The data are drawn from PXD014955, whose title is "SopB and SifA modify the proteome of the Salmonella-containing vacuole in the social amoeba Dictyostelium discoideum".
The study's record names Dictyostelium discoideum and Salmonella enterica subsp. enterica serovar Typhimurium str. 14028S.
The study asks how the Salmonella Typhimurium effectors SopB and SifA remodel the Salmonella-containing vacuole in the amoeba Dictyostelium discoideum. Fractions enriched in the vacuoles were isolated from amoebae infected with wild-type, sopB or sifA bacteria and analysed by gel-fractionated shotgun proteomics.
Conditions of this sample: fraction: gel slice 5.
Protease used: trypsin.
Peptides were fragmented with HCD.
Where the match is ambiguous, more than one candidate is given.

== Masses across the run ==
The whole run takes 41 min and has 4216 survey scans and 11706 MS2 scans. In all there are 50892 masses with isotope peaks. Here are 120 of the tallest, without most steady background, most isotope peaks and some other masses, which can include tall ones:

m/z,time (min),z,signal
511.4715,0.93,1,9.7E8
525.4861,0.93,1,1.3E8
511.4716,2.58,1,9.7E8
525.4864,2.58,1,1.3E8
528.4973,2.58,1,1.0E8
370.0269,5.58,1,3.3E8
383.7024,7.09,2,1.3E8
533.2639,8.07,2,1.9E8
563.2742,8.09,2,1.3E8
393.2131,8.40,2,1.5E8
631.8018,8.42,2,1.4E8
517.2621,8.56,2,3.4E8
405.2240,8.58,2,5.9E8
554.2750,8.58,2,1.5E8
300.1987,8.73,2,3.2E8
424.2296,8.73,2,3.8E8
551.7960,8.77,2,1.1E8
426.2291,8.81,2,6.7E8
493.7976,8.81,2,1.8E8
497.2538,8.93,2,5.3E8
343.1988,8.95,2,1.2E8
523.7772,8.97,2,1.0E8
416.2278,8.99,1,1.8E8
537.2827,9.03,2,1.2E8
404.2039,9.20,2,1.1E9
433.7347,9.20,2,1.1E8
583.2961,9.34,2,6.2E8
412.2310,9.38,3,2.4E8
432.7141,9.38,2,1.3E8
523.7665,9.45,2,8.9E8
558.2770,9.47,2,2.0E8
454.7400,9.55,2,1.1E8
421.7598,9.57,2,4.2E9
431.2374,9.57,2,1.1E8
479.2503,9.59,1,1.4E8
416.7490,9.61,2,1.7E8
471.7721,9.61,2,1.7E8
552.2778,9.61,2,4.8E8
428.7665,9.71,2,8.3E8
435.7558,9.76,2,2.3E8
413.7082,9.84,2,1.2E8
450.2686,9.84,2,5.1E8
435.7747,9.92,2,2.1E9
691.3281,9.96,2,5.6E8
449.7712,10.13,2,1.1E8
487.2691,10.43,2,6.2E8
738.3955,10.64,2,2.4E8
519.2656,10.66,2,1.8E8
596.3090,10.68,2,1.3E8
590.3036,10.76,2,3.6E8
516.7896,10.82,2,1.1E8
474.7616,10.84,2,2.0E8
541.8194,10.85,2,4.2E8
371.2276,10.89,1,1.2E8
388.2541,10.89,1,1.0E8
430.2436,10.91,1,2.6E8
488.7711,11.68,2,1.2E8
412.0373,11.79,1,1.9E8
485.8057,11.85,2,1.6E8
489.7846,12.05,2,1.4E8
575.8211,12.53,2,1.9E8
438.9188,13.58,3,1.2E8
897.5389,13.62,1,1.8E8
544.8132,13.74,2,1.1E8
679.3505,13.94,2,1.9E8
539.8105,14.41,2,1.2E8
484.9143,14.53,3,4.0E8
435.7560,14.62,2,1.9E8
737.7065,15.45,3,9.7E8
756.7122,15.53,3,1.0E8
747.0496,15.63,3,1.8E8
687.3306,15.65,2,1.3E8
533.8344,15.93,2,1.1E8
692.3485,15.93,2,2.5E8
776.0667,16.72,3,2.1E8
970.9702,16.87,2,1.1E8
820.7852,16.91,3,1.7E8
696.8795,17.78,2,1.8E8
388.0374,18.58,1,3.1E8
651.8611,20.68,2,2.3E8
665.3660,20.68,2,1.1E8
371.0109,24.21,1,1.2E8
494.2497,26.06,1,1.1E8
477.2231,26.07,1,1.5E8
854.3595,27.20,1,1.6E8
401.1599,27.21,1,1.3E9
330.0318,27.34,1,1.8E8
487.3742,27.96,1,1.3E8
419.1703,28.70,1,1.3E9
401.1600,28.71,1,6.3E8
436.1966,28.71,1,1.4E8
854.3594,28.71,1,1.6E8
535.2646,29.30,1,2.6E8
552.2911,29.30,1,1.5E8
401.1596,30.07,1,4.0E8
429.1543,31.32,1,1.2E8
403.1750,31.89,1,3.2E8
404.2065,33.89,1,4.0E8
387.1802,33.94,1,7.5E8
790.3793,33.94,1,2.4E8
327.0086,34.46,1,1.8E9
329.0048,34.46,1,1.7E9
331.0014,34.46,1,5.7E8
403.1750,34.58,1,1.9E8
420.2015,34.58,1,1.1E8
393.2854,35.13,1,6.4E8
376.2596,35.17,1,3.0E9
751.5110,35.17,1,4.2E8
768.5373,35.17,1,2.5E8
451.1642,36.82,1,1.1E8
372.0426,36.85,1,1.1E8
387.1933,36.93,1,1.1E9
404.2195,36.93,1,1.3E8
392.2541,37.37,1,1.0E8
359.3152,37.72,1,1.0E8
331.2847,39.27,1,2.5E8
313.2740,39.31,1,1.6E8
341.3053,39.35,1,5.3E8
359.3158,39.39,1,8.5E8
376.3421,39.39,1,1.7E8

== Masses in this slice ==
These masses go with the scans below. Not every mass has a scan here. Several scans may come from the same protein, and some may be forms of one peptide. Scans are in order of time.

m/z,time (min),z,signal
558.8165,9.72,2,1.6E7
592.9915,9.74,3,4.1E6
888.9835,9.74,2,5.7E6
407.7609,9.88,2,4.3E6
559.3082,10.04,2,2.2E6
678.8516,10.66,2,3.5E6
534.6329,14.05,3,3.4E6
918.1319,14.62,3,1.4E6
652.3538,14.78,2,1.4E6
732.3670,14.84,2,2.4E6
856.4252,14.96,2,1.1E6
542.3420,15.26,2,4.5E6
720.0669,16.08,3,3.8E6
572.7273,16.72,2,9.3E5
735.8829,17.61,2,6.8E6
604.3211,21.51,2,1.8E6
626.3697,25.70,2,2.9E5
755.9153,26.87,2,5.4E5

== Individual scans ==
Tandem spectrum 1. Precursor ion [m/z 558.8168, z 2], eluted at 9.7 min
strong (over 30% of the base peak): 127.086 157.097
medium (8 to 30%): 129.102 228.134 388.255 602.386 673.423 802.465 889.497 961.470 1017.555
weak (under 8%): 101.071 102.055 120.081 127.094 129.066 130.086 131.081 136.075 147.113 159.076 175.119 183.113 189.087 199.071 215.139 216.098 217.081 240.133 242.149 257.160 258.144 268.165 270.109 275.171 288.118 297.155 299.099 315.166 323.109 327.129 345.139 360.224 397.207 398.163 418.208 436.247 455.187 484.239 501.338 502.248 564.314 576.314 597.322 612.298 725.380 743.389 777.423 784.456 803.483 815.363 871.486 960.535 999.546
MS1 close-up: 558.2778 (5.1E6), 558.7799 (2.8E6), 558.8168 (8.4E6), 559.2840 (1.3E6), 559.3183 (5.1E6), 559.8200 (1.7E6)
Peak annotations: 101.071 [immonium Q]; 102.055 [immonium E]; 129.066 [int. GA]; 129.102 [a2]; 130.086 [y1-NH3]; 131.081 [int. AS-CO]; 147.113 [y1]; 157.097 [b2]; 159.076 [int. AS]; 189.087 [int. SE-CO]; 199.071 [int. SE-H2O]; 215.139 [int. TL]; 216.098 [int. GAS]; 217.081 [int. SE]; 228.134 [b3]; 242.149 [int. LQ]; 257.160 [y2-H2O]; 258.144 [y2-NH3]; 270.109 [int. ASE-H2O]; 275.171 [y2]; 288.118 [int. ASE]; 297.155 [b4-H2O]; 315.166 [b4]; 345.139 [int. GASE]; 388.255 [y3]; 436.247 [y8-H2O++]; 501.338 [y4]; 602.386 [y5]; 673.423 [y6]; 784.456 [y7-H2O]; 802.465 [y7]; 871.486 [y8-H2O]; 889.497 [y8]; 960.535 [y9]; 999.546 [y10-H2O]; 1017.555 [y10]
ID: VGASEATLLQK (very high, 99%)
Protein: Large ribosomal subunit protein uL10 (rplp0, P22685)

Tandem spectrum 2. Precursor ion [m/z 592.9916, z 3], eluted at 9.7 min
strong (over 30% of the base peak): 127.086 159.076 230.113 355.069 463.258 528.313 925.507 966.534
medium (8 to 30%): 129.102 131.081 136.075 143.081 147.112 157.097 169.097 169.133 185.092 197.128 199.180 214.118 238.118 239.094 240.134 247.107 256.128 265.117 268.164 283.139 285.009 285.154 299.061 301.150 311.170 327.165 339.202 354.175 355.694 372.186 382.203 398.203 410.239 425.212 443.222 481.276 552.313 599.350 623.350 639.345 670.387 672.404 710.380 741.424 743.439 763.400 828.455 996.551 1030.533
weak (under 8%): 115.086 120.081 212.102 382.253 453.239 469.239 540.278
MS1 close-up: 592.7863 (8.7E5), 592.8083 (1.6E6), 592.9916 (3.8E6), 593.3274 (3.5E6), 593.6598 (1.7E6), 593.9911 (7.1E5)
Peak annotations: 115.086 [int. AA-CO]; 129.102 [y1-H2O]; 131.081 [a2]; 143.081 [int. AA]; 147.112 [y1]; 157.097 [int. PS-CO]; 159.076 [b2]; 169.097 [int. AP]; 169.133 [int. PV-CO]; 185.092 [int. PS]; 197.128 [int. PV]; 212.102 [b3-H2O]; 214.118 [int. AAA]; 230.113 [b3]; 238.118 [int. APS-H2O]; 240.134 [int. AAP]; 256.128 [int. APS]; 268.164 [int. APV]; 283.139 [b4-H2O]; 285.154 [int. AAAA]; 301.150 [b4]; 311.170 [int. AAAP]; 327.165 [int. AAPS]; 339.202 [int. AAPV]; 354.175 [b5-H2O]; 372.186 [b5]; 398.203 [int. PSAAA]; 410.239 [int. PVAAA]; 425.212 [b6-H2O]; 443.222 [b6]; 463.258 [y11++]; 528.313 [y6]; 540.278 [b7]; 599.350 [y7]; 639.345 [b8]; 670.387 [y8]; 710.380 [b9]; 741.424 [y9]; 828.455 [y10]; 925.507 [y11]; 996.551 [y12]
ID: SAAAAAPVAAAPSAAAPAAAAK (very high, 99%)
Protein: Large ribosomal subunit protein uL10 (rplp0, P22685)

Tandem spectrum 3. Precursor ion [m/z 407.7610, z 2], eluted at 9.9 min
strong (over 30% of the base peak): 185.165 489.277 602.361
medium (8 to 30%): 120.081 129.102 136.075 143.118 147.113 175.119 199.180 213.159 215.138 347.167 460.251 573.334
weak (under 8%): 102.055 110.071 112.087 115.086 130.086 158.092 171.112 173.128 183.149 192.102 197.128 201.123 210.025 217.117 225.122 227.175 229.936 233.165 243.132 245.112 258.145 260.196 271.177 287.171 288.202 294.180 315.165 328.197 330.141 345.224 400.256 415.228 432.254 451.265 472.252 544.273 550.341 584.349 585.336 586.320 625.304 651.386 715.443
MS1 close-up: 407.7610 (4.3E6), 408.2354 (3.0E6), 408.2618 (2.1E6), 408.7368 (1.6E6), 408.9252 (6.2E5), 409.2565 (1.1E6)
Peak annotations: 112.087 [immonium R-NH3]; 143.118 [int. LG-CO]; 158.092 [y1-NH3]; 171.112 [int. LG]; 175.119 [y1]; 185.165 [a2]; 199.180 [int. IL-CO]; 213.159 [b2]; 227.175 [int. IL]; 258.145 [int. LGS]; 271.177 [y2-NH3]; 288.202 [y2]; 315.165 [int. LGSG]; 328.197 [y3-NH3]; 345.224 [y3]; 415.228 [y4-NH3]; 432.254 [y4]; 472.252 [y5-NH3]; 489.277 [y5]; 584.349 [y6-H2O]; 585.336 [y6-NH3]; 602.361 [y6]; 715.443 [y7]
ID: VILGSGLR (very high, 99%)
Protein: Probable arginine--tRNA ligase, cytoplasmic (argS1, Q558Z0)

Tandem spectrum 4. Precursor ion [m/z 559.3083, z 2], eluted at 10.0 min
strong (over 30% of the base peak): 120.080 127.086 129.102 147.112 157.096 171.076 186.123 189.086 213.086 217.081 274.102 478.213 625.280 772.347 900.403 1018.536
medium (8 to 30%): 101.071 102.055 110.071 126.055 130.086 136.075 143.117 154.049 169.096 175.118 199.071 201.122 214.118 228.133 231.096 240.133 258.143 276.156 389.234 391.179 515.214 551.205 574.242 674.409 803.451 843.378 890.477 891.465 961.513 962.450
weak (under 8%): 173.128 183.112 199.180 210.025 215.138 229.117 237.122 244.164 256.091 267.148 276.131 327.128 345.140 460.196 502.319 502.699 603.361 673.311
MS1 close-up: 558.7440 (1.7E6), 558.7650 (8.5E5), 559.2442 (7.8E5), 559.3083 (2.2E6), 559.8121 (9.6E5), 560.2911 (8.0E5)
Relative to scan 1, the neutral mass is about 0.98 Da heavier. Recurring here: that scan's b2, b3 and y1. Shifted by that mass: that scan's y2 to 276.156, y3 to 389.234, y4 to 502.319, y5 to 603.361, y6 to 674.409.
Peak annotations: 102.055 [immonium E]; 129.102 [a2]; 130.086 [y1-NH3]; 147.112 [y1]; 157.096 [b2]; 228.133 [b3]; 258.143 [y2-H2O]; 276.156 [y2]; 345.140 [int. GASE]; 389.234 [y3]; 502.319 [y4]; 603.361 [y5]; 674.409 [y6]; 803.451 [y7]; 890.477 [y8]; 961.513 [y9]; 1018.536 [y10]
ID: VGASEATLLQ(+0.98)K (very high, 99%)
Protein: Large ribosomal subunit protein uL10 (rplp0, P22685)

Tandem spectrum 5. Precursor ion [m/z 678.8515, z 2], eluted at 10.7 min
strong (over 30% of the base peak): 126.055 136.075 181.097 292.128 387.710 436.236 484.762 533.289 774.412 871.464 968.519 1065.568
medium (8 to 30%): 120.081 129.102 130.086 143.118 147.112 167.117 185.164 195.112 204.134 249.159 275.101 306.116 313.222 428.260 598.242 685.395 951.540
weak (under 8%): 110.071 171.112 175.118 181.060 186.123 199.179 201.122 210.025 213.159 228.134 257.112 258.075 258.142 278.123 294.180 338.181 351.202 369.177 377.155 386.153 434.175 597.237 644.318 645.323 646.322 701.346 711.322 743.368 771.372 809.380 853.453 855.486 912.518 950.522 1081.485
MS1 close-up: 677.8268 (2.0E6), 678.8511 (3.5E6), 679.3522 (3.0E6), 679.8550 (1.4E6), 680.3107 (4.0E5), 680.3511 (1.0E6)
Peak annotations: 120.081 [immonium F]; 129.102 [y1-H2O]; 130.086 [y1-NH3]; 136.075 [immonium Y]; 147.112 [y1]; 167.117 [int. PP-CO]; 186.123 [y2-H2O]; 195.112 [int. PP]; 204.134 [y2]; 275.101 [b2-NH3]; 292.128 [b2]; 351.202 [y3]; 387.710 [y7++]; 436.236 [y8++]; 484.762 [y9++]; 533.289 [y10++]; 774.412 [y7]; 853.453 [y8-H2O]; 871.464 [y8]; 968.519 [y9]; 1065.568 [y10]
ID: YQPPPPPTQFGK (very high, 99%)
Protein: 26S proteasome regulatory subunit 4 homolog (psmC1, Q55BV5)

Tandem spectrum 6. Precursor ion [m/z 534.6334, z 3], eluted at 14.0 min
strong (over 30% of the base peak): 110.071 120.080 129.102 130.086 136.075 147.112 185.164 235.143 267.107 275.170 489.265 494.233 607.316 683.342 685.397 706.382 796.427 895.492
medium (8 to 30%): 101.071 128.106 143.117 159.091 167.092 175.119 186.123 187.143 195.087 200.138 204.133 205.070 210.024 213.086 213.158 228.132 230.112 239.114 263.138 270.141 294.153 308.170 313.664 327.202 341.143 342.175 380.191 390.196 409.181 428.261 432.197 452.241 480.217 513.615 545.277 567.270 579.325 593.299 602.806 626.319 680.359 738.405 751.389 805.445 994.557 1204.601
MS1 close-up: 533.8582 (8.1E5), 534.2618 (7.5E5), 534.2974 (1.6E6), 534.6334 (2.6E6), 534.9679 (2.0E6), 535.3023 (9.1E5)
Peak annotations: 101.071 [immonium Q]; 120.080 [immonium F]; 129.102 [y1-H2O]; 130.086 [y1-NH3]; 147.112 [y1]; 185.164 [a2]; 213.158 [b2]; 452.241 [y4]; 545.277 [y10-H2O++]; 567.270 [y5]; 602.806 [y11++]; 680.359 [y6]; 738.405 [b7]; 751.389 [y7]; 1204.601 [y11]
ID: LVGKPDQLAIDFASK (very high, 99%)
Protein: Probable arginine--tRNA ligase, cytoplasmic (argS1, Q558Z0)

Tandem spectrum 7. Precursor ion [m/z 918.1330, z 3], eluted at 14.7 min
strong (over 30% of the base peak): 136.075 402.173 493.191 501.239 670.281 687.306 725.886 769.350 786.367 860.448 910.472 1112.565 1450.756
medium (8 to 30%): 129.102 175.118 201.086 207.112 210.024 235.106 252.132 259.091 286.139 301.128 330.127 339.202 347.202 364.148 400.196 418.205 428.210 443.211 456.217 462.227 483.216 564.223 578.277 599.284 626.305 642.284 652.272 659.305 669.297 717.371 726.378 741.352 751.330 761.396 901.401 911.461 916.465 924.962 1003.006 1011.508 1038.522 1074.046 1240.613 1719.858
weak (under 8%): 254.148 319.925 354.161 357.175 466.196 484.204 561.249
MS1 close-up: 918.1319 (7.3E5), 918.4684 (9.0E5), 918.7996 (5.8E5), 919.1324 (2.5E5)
Peak annotations: 136.075 [immonium Y]; 175.118 [y1]; 201.086 [int. AE]; 207.112 [a2]; 235.106 [b2]; 259.091 [int. EE]; 286.139 [int. GVE]; 330.127 [int. AEE]; 339.202 [int. PLQ]; 347.202 [y3]; 357.175 [int. AGVE]; 364.148 [b3]; 428.210 [int. QTTP]; 443.211 [int. AEEI]; 462.227 [y4]; 493.191 [b4]; 599.284 [y5]; 659.305 [b6-H2O]; 717.371 [y13-NH3++]; 725.886 [y13++]; 761.396 [y14++]; 860.448 [y16++]; 910.472 [y8]; 916.465 [y17-NH3++]; 924.962 [y17++]; 1003.006 [y19++]; 1011.508 [y9]; 1038.522 [y20++]; 1074.046 [y21++]; 1112.565 [y10]; 1240.613 [y11]; 1450.756 [y13]; 1719.858 [y16]
ID: YAEEIAAGVEPTAPLQTTPTIHDTAR (very high, 99%)
Protein: Probable arginine--tRNA ligase, cytoplasmic (argS1, Q558Z0)

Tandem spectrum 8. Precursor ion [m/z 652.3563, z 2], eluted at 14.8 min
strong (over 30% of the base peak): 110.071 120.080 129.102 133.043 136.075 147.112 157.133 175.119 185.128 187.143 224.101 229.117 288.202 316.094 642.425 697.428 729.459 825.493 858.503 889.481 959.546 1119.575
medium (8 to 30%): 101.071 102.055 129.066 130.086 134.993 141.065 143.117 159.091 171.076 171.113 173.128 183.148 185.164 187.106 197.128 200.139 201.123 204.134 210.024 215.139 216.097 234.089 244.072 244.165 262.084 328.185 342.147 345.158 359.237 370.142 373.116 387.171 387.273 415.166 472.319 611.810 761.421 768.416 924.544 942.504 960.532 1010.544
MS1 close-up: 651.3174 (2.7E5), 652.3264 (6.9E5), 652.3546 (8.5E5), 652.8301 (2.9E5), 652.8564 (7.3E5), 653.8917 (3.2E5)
Peak annotations: 102.055 [immonium E]; 133.043 [immonium C(cam)]; 157.133 [a2]; 175.119 [y1]; 185.128 [b2]; 288.202 [y2]; 345.158 [b3]; 359.237 [y3]; 472.319 [y4]; 642.425 [y6]; 729.459 [y7]; 858.503 [y8]; 959.546 [y9]; 1119.575 [y10]
ID: AIC(+57.02)TESGLLALR (very high, 99%)
Protein: 26S proteasome regulatory subunit 4 homolog (psmC1, Q55BV5)

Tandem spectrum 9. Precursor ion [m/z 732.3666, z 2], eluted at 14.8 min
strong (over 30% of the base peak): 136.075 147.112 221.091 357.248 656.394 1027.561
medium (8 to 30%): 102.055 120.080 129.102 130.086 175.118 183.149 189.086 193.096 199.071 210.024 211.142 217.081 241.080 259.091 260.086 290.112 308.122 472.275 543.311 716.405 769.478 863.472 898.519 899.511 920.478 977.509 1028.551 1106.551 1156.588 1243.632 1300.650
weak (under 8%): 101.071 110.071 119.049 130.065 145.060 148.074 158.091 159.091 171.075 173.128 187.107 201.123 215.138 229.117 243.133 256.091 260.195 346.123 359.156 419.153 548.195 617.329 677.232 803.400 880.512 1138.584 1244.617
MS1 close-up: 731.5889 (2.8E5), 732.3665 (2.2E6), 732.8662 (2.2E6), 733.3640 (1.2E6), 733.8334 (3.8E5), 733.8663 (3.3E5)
Peak annotations: 102.055 [immonium E]; 129.102 [y1-H2O]; 130.086 [y1-NH3]; 136.075 [immonium Y]; 145.060 [int. GS]; 147.112 [y1]; 183.149 [int. PI-CO]; 189.086 [int. SE-CO]; 193.096 [a2]; 199.071 [int. SE-H2O]; 211.142 [int. PI]; 215.138 [int. EL-CO]; 217.081 [int. SE]; 221.091 [b2]; 241.080 [int. EE-H2O]; 243.133 [int. EL]; 259.091 [int. EE]; 260.195 [y2]; 290.112 [b3-H2O]; 308.122 [b3]; 346.123 [int. SEE]; 357.248 [y3]; 419.153 [b4-H2O]; 472.275 [y4]; 543.311 [y5]; 548.195 [b5-H2O]; 656.394 [y6]; 677.232 [b6-H2O]; 769.478 [y7]; 880.512 [y8-H2O]; 898.519 [y8]; 1027.561 [y9]; 1138.584 [y10-H2O]; 1243.632 [y11]; 1300.650 [y12]
ID: YGSEEELLADPIK (very high, 99%)
Protein: Probable arginine--tRNA ligase, cytoplasmic (argS1, Q558Z0)

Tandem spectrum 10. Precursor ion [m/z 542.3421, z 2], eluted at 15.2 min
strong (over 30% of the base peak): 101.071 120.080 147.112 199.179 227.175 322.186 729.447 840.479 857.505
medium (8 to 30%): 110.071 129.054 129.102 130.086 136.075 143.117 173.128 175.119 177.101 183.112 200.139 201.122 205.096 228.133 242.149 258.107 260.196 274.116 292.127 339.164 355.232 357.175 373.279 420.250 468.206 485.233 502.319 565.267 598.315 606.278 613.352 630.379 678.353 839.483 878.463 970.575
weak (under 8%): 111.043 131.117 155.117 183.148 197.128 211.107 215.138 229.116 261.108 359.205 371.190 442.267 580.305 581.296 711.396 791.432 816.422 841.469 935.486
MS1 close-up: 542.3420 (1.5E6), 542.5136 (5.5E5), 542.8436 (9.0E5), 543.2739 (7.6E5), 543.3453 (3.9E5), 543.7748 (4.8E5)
Peak annotations: 101.071 [immonium Q]; 129.102 [y1-H2O]; 130.086 [y1-NH3]; 147.112 [y1]; 199.179 [a2]; 200.139 [int. QV-CO]; 227.175 [b2]; 228.133 [int. QV]; 242.149 [int. LQ]; 258.107 [int. QE]; 260.196 [y2]; 339.164 [int. VQE-H2O]; 355.232 [b3]; 357.175 [int. VQE]; 371.190 [int. QEI]; 373.279 [y3]; 420.250 [y7-H2O++]; 485.233 [int. QVQE]; 502.319 [y4]; 613.352 [y5-NH3]; 630.379 [y5]; 711.396 [b6]; 729.447 [y6]; 840.479 [y7-NH3]; 857.505 [y7]
ID: LLQVQEILK (very high, 99%)
Protein: Probable arginine--tRNA ligase, cytoplasmic (argS1, Q558Z0)

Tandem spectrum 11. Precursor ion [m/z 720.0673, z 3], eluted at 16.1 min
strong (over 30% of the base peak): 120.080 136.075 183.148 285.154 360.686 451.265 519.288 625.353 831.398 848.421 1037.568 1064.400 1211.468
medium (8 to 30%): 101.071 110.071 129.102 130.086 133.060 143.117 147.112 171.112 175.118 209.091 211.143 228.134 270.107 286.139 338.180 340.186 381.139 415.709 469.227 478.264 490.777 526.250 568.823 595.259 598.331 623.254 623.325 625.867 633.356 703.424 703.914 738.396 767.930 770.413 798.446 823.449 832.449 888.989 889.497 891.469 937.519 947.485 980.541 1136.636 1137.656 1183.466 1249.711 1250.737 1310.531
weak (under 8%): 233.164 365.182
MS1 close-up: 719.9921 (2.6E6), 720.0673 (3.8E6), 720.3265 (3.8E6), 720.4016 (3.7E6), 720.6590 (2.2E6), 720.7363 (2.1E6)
Peak annotations: 101.071 [immonium Q]; 110.071 [immonium H]; 129.102 [y1-H2O]; 130.086 [y1-NH3]; 143.117 [a2]; 147.112 [y1]; 171.112 [b2]; 285.154 [b3]; 286.139 [int. EGV]; 340.186 [int. PLE]; 365.182 [b4-NH3]; 469.227 [int. PLEE]; 478.264 [b5-NH3]; 490.777 [y9++]; 519.288 [y10++]; 526.250 [int. PLEEG]; 568.823 [y11++]; 633.356 [y6]; 767.930 [y15++]; 770.413 [y7]; 823.449 [y16-H2O++]; 832.449 [y16++]; 888.989 [y17++]; 889.497 [y17++ iso1]; 937.519 [y18++]; 980.541 [y9]; 1037.568 [y10]; 1136.636 [y11]; 1249.711 [y12]
ID: IGNPLEEGVLVGPLHTQSAVK (very high, 99%)
Protein: Putative aldehyde dehydrogenase family 7 member A1 homolog (DDB_G0276821, P83401)

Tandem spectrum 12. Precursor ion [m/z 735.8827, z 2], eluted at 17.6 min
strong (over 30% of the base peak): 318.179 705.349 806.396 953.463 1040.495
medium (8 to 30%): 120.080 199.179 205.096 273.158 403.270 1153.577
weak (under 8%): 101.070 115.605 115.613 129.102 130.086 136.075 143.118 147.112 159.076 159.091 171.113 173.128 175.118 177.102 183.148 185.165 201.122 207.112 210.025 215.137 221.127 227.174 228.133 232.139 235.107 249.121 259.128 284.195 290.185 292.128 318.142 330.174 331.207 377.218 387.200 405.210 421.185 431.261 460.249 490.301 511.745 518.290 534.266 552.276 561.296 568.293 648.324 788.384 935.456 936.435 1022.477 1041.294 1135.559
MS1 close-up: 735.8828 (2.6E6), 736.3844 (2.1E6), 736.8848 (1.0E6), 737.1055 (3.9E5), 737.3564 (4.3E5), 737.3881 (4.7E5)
Peak annotations: 120.080 [immonium F]; 143.118 [int. GL-CO]; 159.076 [int. TG]; 171.113 [int. GL]; 173.128 [int. IS-CO]; 175.118 [y1]; 177.102 [a2]; 199.179 [int. LI-CO]; 201.122 [int. IS]; 205.096 [b2]; 207.112 [int. SF-CO]; 221.127 [int. FT-CO]; 227.174 [int. LI]; 232.139 [y2]; 235.107 [int. SF]; 249.121 [int. FT]; 284.195 [int. GLI]; 290.185 [a3]; 318.179 [b3]; 331.207 [y3]; 403.270 [a4]; 431.261 [b4]; 460.249 [y4]; 490.301 [a5]; 511.745 [y10-H2O++]; 518.290 [b5]; 561.296 [y5]; 568.293 [y11-H2O++]; 648.324 [y6]; 705.349 [y7]; 788.384 [y8-H2O]; 806.396 [y8]; 935.456 [y9-H2O]; 936.435 [y9-NH3]; 953.463 [y9]; 1022.477 [y10-H2O]; 1040.495 [y10]; 1135.559 [y11-H2O]; 1153.577 [y11]
ID: FGLISFTGSTEVGR (very high, 99%)
Protein: Putative aldehyde dehydrogenase family 7 member A1 homolog (DDB_G0276821, P83401)

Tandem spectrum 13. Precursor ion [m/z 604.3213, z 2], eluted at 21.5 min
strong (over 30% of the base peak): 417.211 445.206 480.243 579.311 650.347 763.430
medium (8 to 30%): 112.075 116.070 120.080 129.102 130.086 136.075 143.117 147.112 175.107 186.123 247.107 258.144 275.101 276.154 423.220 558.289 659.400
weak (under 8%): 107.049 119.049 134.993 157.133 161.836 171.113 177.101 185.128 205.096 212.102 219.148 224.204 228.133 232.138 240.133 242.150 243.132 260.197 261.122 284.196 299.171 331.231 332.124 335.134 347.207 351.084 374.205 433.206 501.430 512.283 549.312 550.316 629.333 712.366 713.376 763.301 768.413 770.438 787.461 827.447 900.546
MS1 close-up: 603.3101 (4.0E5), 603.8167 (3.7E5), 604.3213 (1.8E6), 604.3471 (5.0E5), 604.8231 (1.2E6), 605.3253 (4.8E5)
Peak annotations: 120.080 [immonium F]; 129.102 [y1-H2O]; 130.086 [y1-NH3]; 136.075 [immonium Y]; 143.117 [int. GL-CO]; 147.112 [y1]; 157.133 [int. LA-CO]; 171.113 [int. GL]; 177.101 [int. GF-CO]; 185.128 [int. LA]; 205.096 [int. GF]; 228.133 [int. AVG]; 247.107 [a2]; 258.144 [y2-H2O]; 275.101 [b2]; 276.154 [y2]; 284.196 [int. GLL]; 332.124 [b3]; 417.211 [a4]; 423.220 [y3]; 433.206 [int. VGFE]; 445.206 [b4]; 480.243 [y4]; 558.289 [b5]; 579.311 [y5]; 650.347 [y6]; 763.430 [y7]
ID: (-17.03)-QYGLLAVGFEK (very high, 99%)
Protein: Probable arginine--tRNA ligase, cytoplasmic (argS1, Q558Z0)

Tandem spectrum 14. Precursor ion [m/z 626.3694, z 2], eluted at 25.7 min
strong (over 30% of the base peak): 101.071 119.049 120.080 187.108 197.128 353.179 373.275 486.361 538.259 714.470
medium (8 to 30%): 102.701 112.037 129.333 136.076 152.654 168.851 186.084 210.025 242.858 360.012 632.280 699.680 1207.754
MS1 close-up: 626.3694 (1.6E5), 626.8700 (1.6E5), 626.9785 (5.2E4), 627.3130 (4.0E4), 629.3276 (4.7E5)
Peak annotations: 101.071 [immonium Q]; 112.037 [b1]; 197.128 [a2]; 353.179 [b3]; 373.275 [y3]; 486.361 [y4]; 538.259 [b5]; 714.470 [y6]
ID: (-17.03)-QIQNALDILLK (moderate, 70%); another sequence or form (very low, 30%)
Protein: Wbp11/ELF5/Saf1 N-terminal domain-containing protein (DDB_G0292846, Q54CN1), if the peptide is right

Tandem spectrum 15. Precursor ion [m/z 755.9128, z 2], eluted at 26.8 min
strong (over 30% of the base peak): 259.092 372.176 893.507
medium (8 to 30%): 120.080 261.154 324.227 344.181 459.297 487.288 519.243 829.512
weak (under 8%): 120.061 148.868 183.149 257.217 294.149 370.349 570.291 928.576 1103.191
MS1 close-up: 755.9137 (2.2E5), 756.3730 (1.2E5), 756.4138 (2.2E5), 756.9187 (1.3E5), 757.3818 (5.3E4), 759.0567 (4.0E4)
Peak annotations: 120.080 [immonium F]; 259.092 [b2]; 294.149 [y2]; 324.227 [int. PIL]; 344.181 [a3]; 372.176 [b3]; 487.288 [int. PILY]; 519.243 [b4]; 570.291 [y4]; 829.512 [y7-CH4SO]; 893.507 [y7]
ID: (+27.99)-TELFVPILYIM(+15.99)K (high, 85%); another sequence or form (very low, 15%)
Protein: Putative aldehyde dehydrogenase family 7 member A1 homolog (DDB_G0276821, P83401)

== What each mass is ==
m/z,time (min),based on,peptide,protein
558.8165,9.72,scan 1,VGASEATLLQK,rplp0
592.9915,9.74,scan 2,SAAAAAPVAAAPSAAAPAAAAK,rplp0
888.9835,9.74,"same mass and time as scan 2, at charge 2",SAAAAAPVAAAPSAAAPAAAAK,rplp0
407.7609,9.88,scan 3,VILGSGLR,argS1
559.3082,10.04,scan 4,VGASEATLLQ(+0.98)K,rplp0
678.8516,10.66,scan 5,YQPPPPPTQFGK,psmC1
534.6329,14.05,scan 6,LVGKPDQLAIDFASK,argS1
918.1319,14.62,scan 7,YAEEIAAGVEPTAPLQTTPTIHDTAR,argS1
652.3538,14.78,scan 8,AIC(+57.02)TESGLLALR,psmC1
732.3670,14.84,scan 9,YGSEEELLADPIK,argS1
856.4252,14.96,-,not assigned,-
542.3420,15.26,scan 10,LLQVQEILK,argS1
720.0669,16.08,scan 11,IGNPLEEGVLVGPLHTQSAVK,DDB_G0276821
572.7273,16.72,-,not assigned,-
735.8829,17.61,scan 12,FGLISFTGSTEVGR,DDB_G0276821
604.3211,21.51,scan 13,(-17.03)-QYGLLAVGFEK,argS1
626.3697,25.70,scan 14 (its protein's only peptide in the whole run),(-17.03)-QIQNALDILLK (uncertain),"Wbp11/ELF5/Saf1 N-terminal domain-containing protein (Q54CN1), if the peptide is right (rests on one peptide)"
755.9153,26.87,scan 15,(+27.99)-TELFVPILYIM(+15.99)K,DDB_G0276821

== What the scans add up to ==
- Scans 1, 2 and 4: 2 peptides of Large ribosomal subunit protein uL10 (rplp0, P22685). These scans cover residues 166-176 and 263-284 of its 305 residues.
- Scans 3, 6, 7, 9, 10 and 13: 6 peptides of Probable arginine--tRNA ligase, cytoplasmic (argS1, Q558Z0). These scans cover residues 49-63, 87-95, 165-188, 211-236 and 572-579 of its 589 residues.
- Scans 5 and 8: 2 peptides of 26S proteasome regulatory subunit 4 homolog (psmC1, Q55BV5). These scans cover residues 21-32 and 396-407 of its 439 residues.
- Scans 11, 12 and 15: 3 peptides of Putative aldehyde dehydrogenase family 7 member A1 homolog (DDB_G0276821, P83401). These scans cover residues 237-250, 329-349 and 396-407 of its 509 residues.